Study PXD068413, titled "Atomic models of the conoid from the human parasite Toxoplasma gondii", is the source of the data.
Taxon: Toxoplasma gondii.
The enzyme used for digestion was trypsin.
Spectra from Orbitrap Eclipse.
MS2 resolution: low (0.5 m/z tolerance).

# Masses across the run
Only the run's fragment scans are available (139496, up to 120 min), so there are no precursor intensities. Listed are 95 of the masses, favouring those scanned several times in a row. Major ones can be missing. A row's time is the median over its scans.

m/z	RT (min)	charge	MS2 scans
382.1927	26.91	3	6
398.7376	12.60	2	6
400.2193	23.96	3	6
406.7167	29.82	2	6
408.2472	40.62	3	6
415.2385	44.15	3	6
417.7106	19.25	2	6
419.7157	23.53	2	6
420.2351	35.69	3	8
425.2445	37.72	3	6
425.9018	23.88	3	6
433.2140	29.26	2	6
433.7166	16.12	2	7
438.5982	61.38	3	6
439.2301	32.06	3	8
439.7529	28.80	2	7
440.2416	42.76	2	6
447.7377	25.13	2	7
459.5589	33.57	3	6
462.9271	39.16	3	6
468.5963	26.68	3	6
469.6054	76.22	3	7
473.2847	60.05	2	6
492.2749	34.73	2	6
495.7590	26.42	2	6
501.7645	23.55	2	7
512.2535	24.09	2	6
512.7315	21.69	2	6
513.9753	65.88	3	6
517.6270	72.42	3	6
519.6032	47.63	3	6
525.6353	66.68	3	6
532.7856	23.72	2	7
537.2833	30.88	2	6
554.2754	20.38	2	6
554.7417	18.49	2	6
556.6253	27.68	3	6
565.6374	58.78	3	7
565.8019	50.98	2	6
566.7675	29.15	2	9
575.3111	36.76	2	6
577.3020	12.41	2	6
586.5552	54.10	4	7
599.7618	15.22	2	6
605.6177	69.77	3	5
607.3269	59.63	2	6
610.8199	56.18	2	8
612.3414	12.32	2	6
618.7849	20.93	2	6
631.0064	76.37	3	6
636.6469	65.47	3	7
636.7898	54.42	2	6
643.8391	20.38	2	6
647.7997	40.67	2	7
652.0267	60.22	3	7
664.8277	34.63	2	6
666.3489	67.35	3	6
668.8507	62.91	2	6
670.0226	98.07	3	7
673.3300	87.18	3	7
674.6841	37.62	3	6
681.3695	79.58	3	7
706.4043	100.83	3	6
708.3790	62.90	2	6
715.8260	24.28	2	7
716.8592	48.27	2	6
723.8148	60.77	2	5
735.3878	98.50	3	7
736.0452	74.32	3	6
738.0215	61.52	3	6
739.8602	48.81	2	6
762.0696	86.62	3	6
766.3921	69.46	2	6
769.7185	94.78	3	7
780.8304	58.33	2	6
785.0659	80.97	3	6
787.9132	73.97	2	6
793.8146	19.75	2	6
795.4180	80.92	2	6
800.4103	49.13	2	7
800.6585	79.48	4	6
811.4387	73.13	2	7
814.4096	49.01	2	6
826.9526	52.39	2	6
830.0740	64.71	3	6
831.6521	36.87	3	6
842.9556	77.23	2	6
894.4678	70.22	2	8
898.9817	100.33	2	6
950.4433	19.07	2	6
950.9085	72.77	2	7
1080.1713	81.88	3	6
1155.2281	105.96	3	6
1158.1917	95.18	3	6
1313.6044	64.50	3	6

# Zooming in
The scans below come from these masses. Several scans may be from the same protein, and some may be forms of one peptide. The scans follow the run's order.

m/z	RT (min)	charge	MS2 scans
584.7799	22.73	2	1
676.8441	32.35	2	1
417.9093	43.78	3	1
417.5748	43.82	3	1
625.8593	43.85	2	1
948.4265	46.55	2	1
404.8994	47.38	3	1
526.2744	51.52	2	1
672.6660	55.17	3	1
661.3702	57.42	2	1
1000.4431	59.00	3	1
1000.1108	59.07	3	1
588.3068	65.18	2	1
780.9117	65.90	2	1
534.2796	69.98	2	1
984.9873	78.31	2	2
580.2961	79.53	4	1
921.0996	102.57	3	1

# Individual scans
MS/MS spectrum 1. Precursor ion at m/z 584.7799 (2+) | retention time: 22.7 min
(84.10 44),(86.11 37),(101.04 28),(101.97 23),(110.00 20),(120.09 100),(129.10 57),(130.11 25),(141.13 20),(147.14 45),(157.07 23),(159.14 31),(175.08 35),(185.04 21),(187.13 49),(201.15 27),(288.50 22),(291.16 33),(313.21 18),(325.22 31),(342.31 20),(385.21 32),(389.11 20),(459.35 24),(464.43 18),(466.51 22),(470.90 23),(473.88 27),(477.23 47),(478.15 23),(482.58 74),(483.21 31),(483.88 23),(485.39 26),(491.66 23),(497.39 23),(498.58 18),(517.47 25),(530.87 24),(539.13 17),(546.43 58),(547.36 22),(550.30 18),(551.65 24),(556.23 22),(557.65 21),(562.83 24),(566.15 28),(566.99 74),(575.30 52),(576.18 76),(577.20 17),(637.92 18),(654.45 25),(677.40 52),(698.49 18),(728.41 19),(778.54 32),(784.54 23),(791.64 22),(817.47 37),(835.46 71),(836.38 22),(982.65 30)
Ions assigned:
mz,ion
120.09,immonium F
835.46,y9
129.10,y1-18
677.40,y7
187.13,b2
477.23,y5
147.14,y1
291.16,y3
778.54,y8
159.14,a2
982.65,y10
836.38,y9 isotope
Top candidate: GEFGTTVADSGK
Est. probability: 98%
Protein: DEAD/DEAH box helicase domain-containing protein (TGME49_208842, S8GUT9)

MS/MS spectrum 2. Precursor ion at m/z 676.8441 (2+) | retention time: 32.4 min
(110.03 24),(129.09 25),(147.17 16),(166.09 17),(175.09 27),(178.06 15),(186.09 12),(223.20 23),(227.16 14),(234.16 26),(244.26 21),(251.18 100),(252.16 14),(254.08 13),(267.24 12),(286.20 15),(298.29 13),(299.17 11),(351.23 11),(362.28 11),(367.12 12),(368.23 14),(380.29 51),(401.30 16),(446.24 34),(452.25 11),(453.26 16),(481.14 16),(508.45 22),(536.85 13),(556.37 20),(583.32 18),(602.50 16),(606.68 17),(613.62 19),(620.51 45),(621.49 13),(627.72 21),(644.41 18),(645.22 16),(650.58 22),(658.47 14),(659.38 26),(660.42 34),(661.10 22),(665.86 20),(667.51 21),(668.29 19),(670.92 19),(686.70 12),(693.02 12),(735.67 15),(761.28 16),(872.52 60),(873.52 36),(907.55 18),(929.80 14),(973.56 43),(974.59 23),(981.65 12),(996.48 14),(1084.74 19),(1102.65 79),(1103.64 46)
Ions assigned:
mz,ion
251.18,b2
1102.65,y10
872.52,y8
380.29,b3
1103.64,y10 isotope
620.51,y11(2+)
973.56,y9
873.52,y8 isotope
446.24,y4
660.42,y6
175.09,y1
110.03,immonium H
974.59,y9 isotope
223.20,a2
907.55,b8
453.26,a4
362.28,b3-18
Top candidate: LHETPDVDALSR
Est. probability: 99%
Protein: DEAD/DEAH box helicase domain-containing protein (TGME49_208842, S8GUT9)

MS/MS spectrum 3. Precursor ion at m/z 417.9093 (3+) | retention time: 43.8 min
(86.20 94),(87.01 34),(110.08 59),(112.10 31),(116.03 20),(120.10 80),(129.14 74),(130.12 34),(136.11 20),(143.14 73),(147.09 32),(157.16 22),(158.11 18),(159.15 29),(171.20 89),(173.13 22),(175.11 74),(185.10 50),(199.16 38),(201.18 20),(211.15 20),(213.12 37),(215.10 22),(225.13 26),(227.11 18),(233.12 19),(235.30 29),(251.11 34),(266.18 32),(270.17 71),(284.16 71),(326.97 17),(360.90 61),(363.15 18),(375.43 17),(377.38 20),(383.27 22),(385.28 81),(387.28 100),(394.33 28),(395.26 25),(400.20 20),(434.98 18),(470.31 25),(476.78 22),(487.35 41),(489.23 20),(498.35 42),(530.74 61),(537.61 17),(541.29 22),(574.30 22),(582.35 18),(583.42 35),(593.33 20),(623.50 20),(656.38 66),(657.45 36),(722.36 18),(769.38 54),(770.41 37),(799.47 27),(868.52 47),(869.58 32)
Ions assigned:
mz,ion
86.20,immonium L/I
171.20,b2
385.28,y6(2+)
129.14,y1-18
143.14,a2
284.16,y2
656.38,y5
360.90,y9(3+)
110.08,immonium H
769.38,y6
868.52,y7
657.45,y5 isotope
266.18,y2-18 or b3-18
869.58,y7 isotope
147.09,y1
394.33,y3-18
541.29,y4
383.27,b4
434.98,y7(2+)
Top candidate: LGLVVIDEQHK picked at isotope +1
Est. probability: 99%
Protein: DEAD/DEAH box helicase domain-containing protein (TGME49_208842, S8GUT9)

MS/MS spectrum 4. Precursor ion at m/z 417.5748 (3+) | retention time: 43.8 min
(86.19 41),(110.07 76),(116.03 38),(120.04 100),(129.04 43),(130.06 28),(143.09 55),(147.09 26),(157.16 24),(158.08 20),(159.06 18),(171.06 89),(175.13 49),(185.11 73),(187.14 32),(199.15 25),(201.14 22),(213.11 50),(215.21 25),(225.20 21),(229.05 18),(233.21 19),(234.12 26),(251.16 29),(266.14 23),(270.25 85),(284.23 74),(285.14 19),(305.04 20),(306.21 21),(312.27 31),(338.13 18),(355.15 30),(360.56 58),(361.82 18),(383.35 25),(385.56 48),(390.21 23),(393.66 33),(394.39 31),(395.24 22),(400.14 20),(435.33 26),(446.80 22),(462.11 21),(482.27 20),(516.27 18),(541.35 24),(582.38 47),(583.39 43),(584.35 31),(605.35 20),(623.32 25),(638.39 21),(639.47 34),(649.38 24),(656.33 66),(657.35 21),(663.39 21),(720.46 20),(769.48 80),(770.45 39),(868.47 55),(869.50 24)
Ions assigned:
mz,ion
171.06,b2
769.48,y6
110.07,immonium H
284.23,y2 or b3
656.33,y5
868.47,y7
385.56,y6(2+)
86.19,immonium L/I
770.45,y6 isotope
147.09,y1
383.35,b4
869.50,y7 isotope
266.14,y2-18 or b3-18
657.35,y5 isotope
482.27,b5
Top candidate: LGLVVIDEQHK
Est. probability: 99%
Protein: DEAD/DEAH box helicase domain-containing protein (TGME49_208842, S8GUT9)

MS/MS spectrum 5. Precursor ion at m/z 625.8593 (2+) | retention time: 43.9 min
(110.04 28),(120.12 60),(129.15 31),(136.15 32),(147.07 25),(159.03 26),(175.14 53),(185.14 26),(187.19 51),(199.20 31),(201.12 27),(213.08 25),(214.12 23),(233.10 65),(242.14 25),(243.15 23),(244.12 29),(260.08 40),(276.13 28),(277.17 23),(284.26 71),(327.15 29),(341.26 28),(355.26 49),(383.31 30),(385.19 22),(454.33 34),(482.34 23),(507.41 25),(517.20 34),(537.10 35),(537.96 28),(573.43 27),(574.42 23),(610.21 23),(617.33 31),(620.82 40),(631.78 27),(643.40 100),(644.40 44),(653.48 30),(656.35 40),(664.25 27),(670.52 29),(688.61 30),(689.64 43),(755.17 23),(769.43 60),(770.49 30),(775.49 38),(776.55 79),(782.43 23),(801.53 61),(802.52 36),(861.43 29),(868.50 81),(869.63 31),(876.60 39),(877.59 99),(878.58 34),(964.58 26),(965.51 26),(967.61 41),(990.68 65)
Same neutral mass as scan 4, at another charge and at about the same time. Shared peaks include scan 4's b4, b5, y1, y5, y6, y6(2+) and y7.
Ions assigned:
mz,ion
868.50,y7
284.26,y2 or b3
769.43,y6
967.61,y8
656.35,y5
869.63,y7 isotope
129.15,y1-18
770.49,y6 isotope
383.31,b4
110.04,immonium H
147.07,y1
482.34,b5
385.19,y6(2+)
Top candidate: LGLVVIDEQHK
Est. probability: 90%
Protein: DEAD/DEAH box helicase domain-containing protein (TGME49_208842, S8GUT9)

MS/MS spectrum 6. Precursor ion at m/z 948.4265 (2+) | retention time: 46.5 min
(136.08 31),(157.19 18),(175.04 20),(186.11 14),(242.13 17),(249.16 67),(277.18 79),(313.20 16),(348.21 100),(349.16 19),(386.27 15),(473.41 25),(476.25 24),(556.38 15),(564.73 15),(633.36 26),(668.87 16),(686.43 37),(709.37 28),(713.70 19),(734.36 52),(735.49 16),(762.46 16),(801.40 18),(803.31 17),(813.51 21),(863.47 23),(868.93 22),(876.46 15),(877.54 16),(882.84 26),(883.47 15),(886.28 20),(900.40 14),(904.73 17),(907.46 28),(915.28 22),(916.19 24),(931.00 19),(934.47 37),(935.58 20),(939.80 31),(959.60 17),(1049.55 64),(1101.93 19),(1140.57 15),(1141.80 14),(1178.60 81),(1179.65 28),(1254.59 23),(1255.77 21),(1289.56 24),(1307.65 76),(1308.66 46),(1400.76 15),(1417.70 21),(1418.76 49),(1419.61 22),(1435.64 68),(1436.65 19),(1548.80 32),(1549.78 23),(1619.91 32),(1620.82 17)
Ions assigned:
mz,ion
348.21,b3
1178.60,y11
277.18,b2
1307.65,y12
1435.64,y13
249.16,a2
1049.55,y10
734.36,y7
1308.66,y12 isotope
934.47,y9
1548.80,y14
1619.91,y15
939.80,precursor-18(2+)
1179.65,y11 isotope
709.37,y13-18(2+)
633.36,y6
473.41,y5
1289.56,y12-18
863.47,y8
1417.70,y13-18
935.58,y9 isotope
1436.65,y13 isotope
157.19,y1-18
801.40,y15-18(2+)
1620.82,y15 isotope
735.49,y7 isotope
386.27,y4
Top candidate: YLALQEEDAETC(cam)SGPGR
Est. probability: 99%
Protein: DEAD/DEAH box helicase domain-containing protein (TGME49_208842, S8GUT9)

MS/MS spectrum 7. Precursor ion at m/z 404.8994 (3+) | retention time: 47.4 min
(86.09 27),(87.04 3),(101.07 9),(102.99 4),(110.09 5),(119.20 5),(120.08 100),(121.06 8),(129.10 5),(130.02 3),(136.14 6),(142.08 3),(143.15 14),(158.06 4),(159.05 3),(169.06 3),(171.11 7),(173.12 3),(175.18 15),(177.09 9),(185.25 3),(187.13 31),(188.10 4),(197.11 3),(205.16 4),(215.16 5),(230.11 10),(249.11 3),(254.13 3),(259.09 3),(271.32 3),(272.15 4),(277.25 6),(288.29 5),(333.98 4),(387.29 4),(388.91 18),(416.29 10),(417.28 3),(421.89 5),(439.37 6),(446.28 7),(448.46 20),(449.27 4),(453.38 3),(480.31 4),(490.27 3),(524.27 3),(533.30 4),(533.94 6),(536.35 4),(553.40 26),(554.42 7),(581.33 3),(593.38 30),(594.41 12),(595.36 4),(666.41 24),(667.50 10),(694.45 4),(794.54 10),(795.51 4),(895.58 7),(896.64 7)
Ions assigned:
mz,ion
120.08,immonium F
187.13,b2-18
86.09,immonium L/I
553.40,y4
666.41,y5
448.46,y7(2+)
175.18,y1
667.50,y5 isotope
416.29,y3
794.54,y6
177.09,a2
895.58,y7
554.42,y4 isotope
277.25,y4(2+)
288.29,y2
110.09,immonium H
205.16,b2
536.35,y4-17
795.51,y6 isotope
417.28,y3 isotope
Top candidate: FGLTQLHQLR
Est. probability: 99%
Protein: DEAD/DEAH box helicase domain-containing protein (TGME49_208842, S8GUT9)

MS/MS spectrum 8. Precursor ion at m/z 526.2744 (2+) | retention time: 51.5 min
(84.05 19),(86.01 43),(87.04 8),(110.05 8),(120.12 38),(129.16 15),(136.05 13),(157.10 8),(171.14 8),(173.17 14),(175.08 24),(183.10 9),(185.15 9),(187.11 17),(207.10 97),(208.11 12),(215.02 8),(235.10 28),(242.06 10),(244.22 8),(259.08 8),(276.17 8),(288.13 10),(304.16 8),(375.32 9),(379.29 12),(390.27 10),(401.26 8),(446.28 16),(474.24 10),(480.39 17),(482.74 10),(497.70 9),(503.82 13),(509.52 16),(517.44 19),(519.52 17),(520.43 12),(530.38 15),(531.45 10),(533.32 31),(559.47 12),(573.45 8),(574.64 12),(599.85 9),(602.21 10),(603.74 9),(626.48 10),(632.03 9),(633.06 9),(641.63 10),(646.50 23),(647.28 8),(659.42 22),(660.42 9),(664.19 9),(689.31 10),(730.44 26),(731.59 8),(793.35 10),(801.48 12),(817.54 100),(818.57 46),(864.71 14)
Ions assigned:
mz,ion
817.54,y7
207.10,a2
818.57,y7 isotope
86.01,immonium L/I
120.12,immonium F
235.10,b2
730.44,y6
175.08,y1
659.42,y5
517.44,precursor-18(2+)
530.38,y4
288.13,y2
660.42,y5 isotope
731.59,y6 isotope
401.26,y3
304.16,b3-18
157.10,y1-18
Top candidate: SFSAEEIIR
Est. probability: 99%
Protein: DEAD/DEAH box helicase domain-containing protein (TGME49_208842, S8GUT9)

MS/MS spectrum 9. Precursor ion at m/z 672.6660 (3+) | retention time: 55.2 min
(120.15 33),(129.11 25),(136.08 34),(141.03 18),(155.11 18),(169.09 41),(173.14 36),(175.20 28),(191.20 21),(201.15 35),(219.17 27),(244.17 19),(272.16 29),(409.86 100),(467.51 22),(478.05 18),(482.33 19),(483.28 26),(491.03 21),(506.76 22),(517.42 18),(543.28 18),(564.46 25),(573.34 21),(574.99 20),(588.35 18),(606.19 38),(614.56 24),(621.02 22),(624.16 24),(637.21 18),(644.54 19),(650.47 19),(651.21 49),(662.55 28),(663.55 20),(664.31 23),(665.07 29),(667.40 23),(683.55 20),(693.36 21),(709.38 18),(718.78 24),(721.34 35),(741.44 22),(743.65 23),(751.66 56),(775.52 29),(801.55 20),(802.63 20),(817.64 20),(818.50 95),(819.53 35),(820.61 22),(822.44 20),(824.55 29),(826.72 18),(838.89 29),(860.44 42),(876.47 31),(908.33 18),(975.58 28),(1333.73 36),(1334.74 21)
Ions assigned:
mz,ion
409.86,y7(2+)
818.50,y7
606.19,y17(3+)
173.14,a2
1333.73,y12
819.53,y7 isotope
721.34,y6
201.15,b2
120.15,immonium F
824.55,y15(2+)
175.20,y1
664.31,y5
667.40,y12(2+)
1334.74,y12 isotope
683.55,b7
Top candidate: EAPAVSKPSPSFPGWDSTR
Est. probability: 99%
Protein: DEAD/DEAH box helicase domain-containing protein (TGME49_208842, S8GUT9)

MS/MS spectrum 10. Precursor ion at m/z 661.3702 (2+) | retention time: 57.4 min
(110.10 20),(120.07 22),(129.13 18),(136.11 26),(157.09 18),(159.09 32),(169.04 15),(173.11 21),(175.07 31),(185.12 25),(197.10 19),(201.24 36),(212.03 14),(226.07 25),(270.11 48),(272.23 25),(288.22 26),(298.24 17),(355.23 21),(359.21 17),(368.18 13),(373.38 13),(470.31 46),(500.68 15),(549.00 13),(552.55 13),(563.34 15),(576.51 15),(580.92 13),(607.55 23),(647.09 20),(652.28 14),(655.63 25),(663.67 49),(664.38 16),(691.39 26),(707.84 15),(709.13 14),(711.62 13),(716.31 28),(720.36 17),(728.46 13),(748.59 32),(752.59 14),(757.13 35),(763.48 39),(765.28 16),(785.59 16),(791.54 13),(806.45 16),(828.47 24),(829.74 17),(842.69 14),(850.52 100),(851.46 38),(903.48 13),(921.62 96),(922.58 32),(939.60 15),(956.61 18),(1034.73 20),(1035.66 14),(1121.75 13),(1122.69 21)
Ions assigned:
mz,ion
850.52,y8
921.62,y9
270.11,b3-18 or y2-18
763.48,y7
851.46,y8 isotope
201.24,b2
922.58,y9 isotope
175.07,y1
288.22,b3 or y2
173.11,a2
1034.73,y10 or b11
157.09,y1-18
652.28,precursor-18(2+)
1121.75,y11
373.38,a4 or y7-18(2+)
Top candidate: LSSLASTSLSSLR
Est. probability: 99%
Protein: DEAD/DEAH box helicase domain-containing protein (TGME49_208842, S8GUT9)

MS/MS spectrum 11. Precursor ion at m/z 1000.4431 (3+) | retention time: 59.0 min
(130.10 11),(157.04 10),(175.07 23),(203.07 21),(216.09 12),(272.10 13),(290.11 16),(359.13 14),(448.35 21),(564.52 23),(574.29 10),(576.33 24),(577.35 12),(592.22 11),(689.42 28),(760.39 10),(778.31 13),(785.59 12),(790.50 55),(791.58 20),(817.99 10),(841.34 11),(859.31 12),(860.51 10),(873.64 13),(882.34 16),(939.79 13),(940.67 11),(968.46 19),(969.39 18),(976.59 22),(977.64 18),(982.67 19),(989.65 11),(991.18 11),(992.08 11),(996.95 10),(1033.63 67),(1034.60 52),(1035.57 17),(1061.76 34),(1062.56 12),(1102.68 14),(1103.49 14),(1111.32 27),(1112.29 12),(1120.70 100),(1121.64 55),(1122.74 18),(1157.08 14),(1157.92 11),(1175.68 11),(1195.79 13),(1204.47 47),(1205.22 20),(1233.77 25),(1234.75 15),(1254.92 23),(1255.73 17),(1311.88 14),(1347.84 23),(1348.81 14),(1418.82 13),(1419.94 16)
Ions assigned:
mz,ion
1120.70,y10
1033.63,y9
1121.64,y10 isotope
790.50,y7
1034.60,y9 isotope
1204.47,y22(2+)
1061.76,y19(2+)
689.42,y6
1111.32,y20(2+)
1233.77,y11
576.33,y5
1254.92,y23(2+)
1347.84,y12
976.59,y8
203.07,b2
448.35,y4
791.58,y7 isotope
290.11,b3
882.34,y16(2+)
1234.75,y11 isotope
1348.81,y12 isotope
1311.88,y24(2+)
359.13,b4-18
1103.49,b11-18
1418.82,y13
939.79,y17(2+)
272.10,b3-18
778.31,b8
577.35,y5 isotope
1175.68,y21(2+)
592.22,b6
574.29,b6-18
760.39,b8-18
996.95,y18(2+)
Top candidate: SDSSNTGEVEDDKSEANLSGWTLQSGER picked at isotope +1
Est. probability: 95%
Protein: DEAD/DEAH box helicase domain-containing protein (TGME49_208842, S8GUT9)

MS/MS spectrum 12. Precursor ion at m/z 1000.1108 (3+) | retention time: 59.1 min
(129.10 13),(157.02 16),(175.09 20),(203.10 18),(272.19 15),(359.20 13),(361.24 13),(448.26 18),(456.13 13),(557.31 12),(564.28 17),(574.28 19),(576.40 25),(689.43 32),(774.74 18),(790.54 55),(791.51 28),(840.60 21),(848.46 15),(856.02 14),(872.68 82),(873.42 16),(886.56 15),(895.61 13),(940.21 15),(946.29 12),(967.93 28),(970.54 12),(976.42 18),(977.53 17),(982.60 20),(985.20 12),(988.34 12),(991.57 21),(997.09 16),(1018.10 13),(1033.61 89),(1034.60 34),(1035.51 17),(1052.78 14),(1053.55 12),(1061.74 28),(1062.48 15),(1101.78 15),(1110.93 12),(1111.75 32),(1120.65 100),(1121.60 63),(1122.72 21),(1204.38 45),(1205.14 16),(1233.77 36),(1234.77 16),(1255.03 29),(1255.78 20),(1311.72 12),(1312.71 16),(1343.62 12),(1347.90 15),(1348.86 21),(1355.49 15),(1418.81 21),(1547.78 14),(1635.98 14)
Ions assigned:
mz,ion
1120.65,y10
1033.61,y9
790.54,y7
1204.38,y22(2+)
1233.77,y11
1034.60,y9 isotope
689.43,y6
1255.03,y23(2+)
1061.74,y19(2+)
791.51,y7 isotope
576.40,y5
1418.81,y13
175.09,y1 or a2
574.28,b6-18
448.26,y4
774.74,y14(2+)
203.10,b2
564.28,a6
997.09,y18(2+)
1234.77,y11 isotope
1347.90,y12
272.19,b3-18
1355.49,y25(2+)
940.21,b18(2+)
1052.78,y19-18(2+)
1547.78,y14
361.24,y3
359.20,b4-18
1311.72,y24(2+)
Top candidate: SDSSNTGEVEDDKSEANLSGWTLQSGER
Est. probability: 99%
Protein: DEAD/DEAH box helicase domain-containing protein (TGME49_208842, S8GUT9)

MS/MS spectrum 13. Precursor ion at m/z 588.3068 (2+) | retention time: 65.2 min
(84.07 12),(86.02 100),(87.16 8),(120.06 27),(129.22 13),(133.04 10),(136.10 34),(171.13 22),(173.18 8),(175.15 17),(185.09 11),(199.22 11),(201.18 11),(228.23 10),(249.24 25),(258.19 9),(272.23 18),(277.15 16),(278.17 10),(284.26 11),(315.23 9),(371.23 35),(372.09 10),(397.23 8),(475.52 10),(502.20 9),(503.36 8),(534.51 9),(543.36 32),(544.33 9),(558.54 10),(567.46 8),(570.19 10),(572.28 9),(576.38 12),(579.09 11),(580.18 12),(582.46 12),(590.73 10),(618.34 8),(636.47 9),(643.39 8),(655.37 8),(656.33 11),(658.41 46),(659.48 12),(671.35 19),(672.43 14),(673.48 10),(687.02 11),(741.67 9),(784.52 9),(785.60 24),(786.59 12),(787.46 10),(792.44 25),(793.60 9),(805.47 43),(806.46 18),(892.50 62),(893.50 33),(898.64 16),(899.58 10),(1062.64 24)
Ions assigned:
mz,ion
892.50,y8
658.41,y6
805.47,y7
371.23,y3 or b4
893.50,y8 isotope
543.36,y5
120.06,immonium F
1062.64,y10
171.13,b2
272.23,y2
806.46,y7 isotope
175.15,y1
659.48,y6 isotope
284.26,b3
544.33,y5 isotope
Top candidate: LGLSFDGDVPR
Est. probability: 99%
Protein: DEAD/DEAH box helicase domain-containing protein (TGME49_208842, S8GUT9)

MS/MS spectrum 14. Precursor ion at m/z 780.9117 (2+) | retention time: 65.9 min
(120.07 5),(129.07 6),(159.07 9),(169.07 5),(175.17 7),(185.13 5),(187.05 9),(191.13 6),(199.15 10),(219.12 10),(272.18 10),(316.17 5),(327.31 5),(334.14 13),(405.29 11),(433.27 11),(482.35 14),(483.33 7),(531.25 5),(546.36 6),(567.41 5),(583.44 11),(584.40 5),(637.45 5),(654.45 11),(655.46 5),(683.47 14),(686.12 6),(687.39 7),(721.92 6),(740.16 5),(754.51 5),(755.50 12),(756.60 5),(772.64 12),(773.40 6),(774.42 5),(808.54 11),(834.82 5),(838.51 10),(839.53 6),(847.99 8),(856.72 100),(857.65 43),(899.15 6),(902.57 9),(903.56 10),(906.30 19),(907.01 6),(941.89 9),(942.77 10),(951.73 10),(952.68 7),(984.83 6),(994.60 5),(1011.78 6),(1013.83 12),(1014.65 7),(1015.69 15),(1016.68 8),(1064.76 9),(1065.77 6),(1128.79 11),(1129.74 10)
Ions assigned:
mz,ion
1015.69,y9
482.35,y4
334.14,b3
755.50,y7
1128.79,y10
405.29,a4
583.44,y5
654.45,y6
433.27,b4
219.12,b2
272.18,y2
1129.74,y10 isotope
902.57,y8
1016.68,y9 isotope
175.17,y1
191.13,a2
546.36,b5
120.07,a1
655.46,y6 isotope
316.17,b3-18
584.40,y5 isotope
756.60,y7 isotope
637.45,y6-17
Top candidate: M(ox)ADVLLM(ox)TATPIPR
Est. probability: 99%
Protein: DEAD/DEAH box helicase domain-containing protein (TGME49_208842, S8GUT9)

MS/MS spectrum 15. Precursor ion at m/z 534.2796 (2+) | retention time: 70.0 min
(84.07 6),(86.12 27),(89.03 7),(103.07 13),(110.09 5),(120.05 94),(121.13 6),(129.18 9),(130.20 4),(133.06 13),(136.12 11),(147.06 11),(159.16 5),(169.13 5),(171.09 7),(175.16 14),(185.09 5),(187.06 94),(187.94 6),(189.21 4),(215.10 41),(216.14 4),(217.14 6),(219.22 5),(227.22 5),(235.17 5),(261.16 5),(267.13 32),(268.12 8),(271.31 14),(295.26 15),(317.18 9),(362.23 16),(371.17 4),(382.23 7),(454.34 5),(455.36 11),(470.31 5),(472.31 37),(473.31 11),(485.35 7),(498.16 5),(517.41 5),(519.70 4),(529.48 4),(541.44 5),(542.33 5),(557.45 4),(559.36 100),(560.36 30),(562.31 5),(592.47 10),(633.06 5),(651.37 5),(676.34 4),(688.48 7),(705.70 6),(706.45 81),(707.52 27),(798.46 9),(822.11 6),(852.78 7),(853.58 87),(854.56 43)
Ions assigned:
mz,ion
559.36,y5
187.06,a2
120.05,immonium F
853.58,y7
706.45,y6
854.56,y7 isotope
215.10,b2
472.31,y4
560.36,y5 isotope
86.12,immonium L/I
707.52,y6 isotope
362.23,b3
271.31,y2-17 or y5-18(2+)
175.16,y1
473.31,y4 isotope
455.36,y4-17
688.48,y6-18
541.44,y5-18
454.34,y4-18
Top candidate: DVFFSPSLR
Est. probability: 99%
Protein: DEAD/DEAH box helicase domain-containing protein (TGME49_208842, S8GUT9)

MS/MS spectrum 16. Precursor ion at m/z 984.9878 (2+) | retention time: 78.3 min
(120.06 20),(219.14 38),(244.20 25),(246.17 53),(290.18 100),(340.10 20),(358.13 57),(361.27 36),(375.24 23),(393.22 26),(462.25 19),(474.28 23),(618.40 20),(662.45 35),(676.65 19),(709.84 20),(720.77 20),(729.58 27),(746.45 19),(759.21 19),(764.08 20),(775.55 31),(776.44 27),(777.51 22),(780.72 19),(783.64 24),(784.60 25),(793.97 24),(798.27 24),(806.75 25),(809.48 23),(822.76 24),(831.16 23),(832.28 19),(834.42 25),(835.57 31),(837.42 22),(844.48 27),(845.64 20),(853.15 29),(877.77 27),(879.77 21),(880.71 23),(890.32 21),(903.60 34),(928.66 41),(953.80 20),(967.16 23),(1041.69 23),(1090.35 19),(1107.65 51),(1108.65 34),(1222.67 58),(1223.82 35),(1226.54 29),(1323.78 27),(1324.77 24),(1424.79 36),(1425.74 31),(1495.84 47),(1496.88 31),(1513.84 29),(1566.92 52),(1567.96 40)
Ions assigned:
mz,ion
290.18,b3
1222.67,y11
246.17,y2
1566.92,y15
1107.65,y10
1495.84,y14
1567.96,y15 isotope
219.14,b2
361.27,y3
1424.79,y13
662.45,y6
1223.82,y11 isotope
1108.65,y10 isotope
903.60,y8
1425.74,y13 isotope
775.55,y7
1496.88,y14 isotope
1323.78,y12
844.48,b9-18
729.58,b8-18
1324.77,y12 isotope
474.28,b5
618.40,a7
462.25,y4
Top candidate: FAAIAATTDGFQLAETDAR
Est. probability: 99%
Protein: DEAD/DEAH box helicase domain-containing protein (TGME49_208842, S8GUT9)

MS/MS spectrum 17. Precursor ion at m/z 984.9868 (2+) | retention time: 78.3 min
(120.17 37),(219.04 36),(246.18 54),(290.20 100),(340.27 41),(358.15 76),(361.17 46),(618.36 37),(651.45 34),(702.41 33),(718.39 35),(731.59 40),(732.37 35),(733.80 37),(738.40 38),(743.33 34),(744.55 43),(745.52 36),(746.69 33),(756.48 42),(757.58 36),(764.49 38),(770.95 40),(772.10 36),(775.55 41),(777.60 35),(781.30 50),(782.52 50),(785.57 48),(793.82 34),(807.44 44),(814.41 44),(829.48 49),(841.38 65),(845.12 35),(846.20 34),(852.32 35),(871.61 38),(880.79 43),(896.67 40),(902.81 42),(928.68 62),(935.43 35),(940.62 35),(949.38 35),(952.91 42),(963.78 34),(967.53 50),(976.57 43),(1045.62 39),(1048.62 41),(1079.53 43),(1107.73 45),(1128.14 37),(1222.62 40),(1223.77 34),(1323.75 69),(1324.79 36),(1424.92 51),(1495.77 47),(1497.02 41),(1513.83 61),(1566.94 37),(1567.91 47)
The same precursor as scan 16 and at about the same time. Shared peaks include scan 16's y3, y7, y10, y11, y12, y13, y14 and y15.
Ions assigned:
mz,ion
290.20,b3
1323.75,y12
246.18,y2
1424.92,y13
1495.77,y14
361.17,y3
1107.73,y10
775.55,y7
1222.62,y11
1566.94,y15
219.04,b2
1324.79,y12 isotope
1223.77,y11 isotope
Top candidate: FAAIAATTDGFQLAETDAR
Est. probability: 99%
Protein: DEAD/DEAH box helicase domain-containing protein (TGME49_208842, S8GUT9)

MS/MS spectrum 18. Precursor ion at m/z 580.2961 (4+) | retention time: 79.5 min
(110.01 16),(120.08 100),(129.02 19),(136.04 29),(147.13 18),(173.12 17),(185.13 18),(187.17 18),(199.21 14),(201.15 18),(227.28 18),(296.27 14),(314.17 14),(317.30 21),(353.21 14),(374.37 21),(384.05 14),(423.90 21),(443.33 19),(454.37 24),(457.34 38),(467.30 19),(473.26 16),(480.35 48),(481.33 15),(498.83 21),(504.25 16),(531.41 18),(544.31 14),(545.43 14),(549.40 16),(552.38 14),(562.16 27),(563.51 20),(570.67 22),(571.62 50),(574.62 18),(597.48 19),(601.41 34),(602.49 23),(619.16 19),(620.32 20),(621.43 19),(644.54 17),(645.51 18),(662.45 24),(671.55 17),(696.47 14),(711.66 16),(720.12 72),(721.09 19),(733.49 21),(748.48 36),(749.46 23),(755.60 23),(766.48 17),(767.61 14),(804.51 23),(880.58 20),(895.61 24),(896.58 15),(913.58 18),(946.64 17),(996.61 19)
Ions assigned:
mz,ion
120.08,immonium F
720.12,y12(2+)
480.35,y12(3+)
748.48,y6
601.41,y5
454.37,y4
895.61,y7
755.60,y13(2+)
317.30,y3
498.83,y8(2+)
563.51,y9(2+)
880.58,b8
996.61,y8
597.48,b11(2+)
147.13,y1
671.55,y11(2+)
549.40,b5
110.01,immonium H
896.58,y7 isotope
696.47,b6
Top candidate: NPTVHFLAPSEETFFFHAVK
Est. probability: 99%
Protein: DEAD/DEAH box helicase domain-containing protein (TGME49_208842, S8GUT9)

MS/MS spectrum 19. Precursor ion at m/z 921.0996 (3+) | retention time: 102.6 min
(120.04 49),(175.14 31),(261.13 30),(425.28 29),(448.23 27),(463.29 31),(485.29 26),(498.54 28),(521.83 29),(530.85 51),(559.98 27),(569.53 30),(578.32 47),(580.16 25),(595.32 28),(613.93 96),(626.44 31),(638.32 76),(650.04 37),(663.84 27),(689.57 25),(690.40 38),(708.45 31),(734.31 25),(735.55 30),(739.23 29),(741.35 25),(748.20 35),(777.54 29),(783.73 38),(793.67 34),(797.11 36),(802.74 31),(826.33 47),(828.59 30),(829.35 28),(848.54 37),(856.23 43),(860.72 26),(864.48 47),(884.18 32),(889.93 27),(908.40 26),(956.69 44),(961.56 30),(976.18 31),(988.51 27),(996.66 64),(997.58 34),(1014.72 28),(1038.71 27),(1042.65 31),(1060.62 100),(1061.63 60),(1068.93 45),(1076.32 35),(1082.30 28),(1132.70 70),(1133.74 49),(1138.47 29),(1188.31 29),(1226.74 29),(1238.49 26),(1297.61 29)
Ions assigned:
mz,ion
1060.62,y10
613.93,b11(2+)
1061.63,y10 isotope
530.85,y10(2+)
120.04,immonium F
578.32,b10(2+)
864.48,y8
690.40,y6
175.14,y1
1297.61,b12
521.83,b9(2+)
777.54,y7
1226.74,b11
448.23,b8(2+)
860.72,y17(2+)
580.16,b5-18
Top candidate: EHDESPAEFLAALSGFPVSSPM(ox)PSSR
Est. probability: 90%
Protein: DEAD/DEAH box helicase domain-containing protein (TGME49_208842, S8GUT9)

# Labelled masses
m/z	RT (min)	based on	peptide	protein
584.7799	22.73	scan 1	GEFGTTVADSGK	DEAD/DEAH box helicase domain-containing protein (S8GUT9)
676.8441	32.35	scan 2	LHETPDVDALSR	DEAD/DEAH box helicase domain-containing protein (S8GUT9)
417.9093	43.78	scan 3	LGLVVIDEQHK picked at isotope +1	DEAD/DEAH box helicase domain-containing protein (S8GUT9)
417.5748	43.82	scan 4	LGLVVIDEQHK	DEAD/DEAH box helicase domain-containing protein (S8GUT9)
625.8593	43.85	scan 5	LGLVVIDEQHK	DEAD/DEAH box helicase domain-containing protein (S8GUT9)
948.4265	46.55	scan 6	YLALQEEDAETC(cam)SGPGR	DEAD/DEAH box helicase domain-containing protein (S8GUT9)
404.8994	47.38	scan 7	FGLTQLHQLR	DEAD/DEAH box helicase domain-containing protein (S8GUT9)
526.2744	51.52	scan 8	SFSAEEIIR	DEAD/DEAH box helicase domain-containing protein (S8GUT9)
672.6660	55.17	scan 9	EAPAVSKPSPSFPGWDSTR	DEAD/DEAH box helicase domain-containing protein (S8GUT9)
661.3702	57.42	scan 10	LSSLASTSLSSLR	DEAD/DEAH box helicase domain-containing protein (S8GUT9)
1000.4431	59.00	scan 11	SDSSNTGEVEDDKSEANLSGWTLQSGER picked at isotope +1	DEAD/DEAH box helicase domain-containing protein (S8GUT9)
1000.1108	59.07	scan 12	SDSSNTGEVEDDKSEANLSGWTLQSGER	DEAD/DEAH box helicase domain-containing protein (S8GUT9)
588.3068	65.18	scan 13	LGLSFDGDVPR	DEAD/DEAH box helicase domain-containing protein (S8GUT9)
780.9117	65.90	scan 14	M(ox)ADVLLM(ox)TATPIPR	DEAD/DEAH box helicase domain-containing protein (S8GUT9)
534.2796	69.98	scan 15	DVFFSPSLR	DEAD/DEAH box helicase domain-containing protein (S8GUT9)
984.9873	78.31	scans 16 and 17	FAAIAATTDGFQLAETDAR	DEAD/DEAH box helicase domain-containing protein (S8GUT9)
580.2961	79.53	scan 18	NPTVHFLAPSEETFFFHAVK	DEAD/DEAH box helicase domain-containing protein (S8GUT9)
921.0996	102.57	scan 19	EHDESPAEFLAALSGFPVSSPM(ox)PSSR	DEAD/DEAH box helicase domain-containing protein (S8GUT9)

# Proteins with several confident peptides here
- Scans 1, 2, 3, 4, 5, 6, 7, 8, 9, 10, 11, 12, 13, 14, 15, 16, 17, 18 and 19: 15 peptides of DEAD/DEAH box helicase domain-containing protein (TGME49_208842, S8GUT9). These scans cover residues 161-186, 191-203, 254-265, 306-356, 398-416, 474-490, 549-557, 667-686, 1095-1105, 1242-1255, 1517-1526, 1558-1576 and 1812-1820 of its 1844 residues.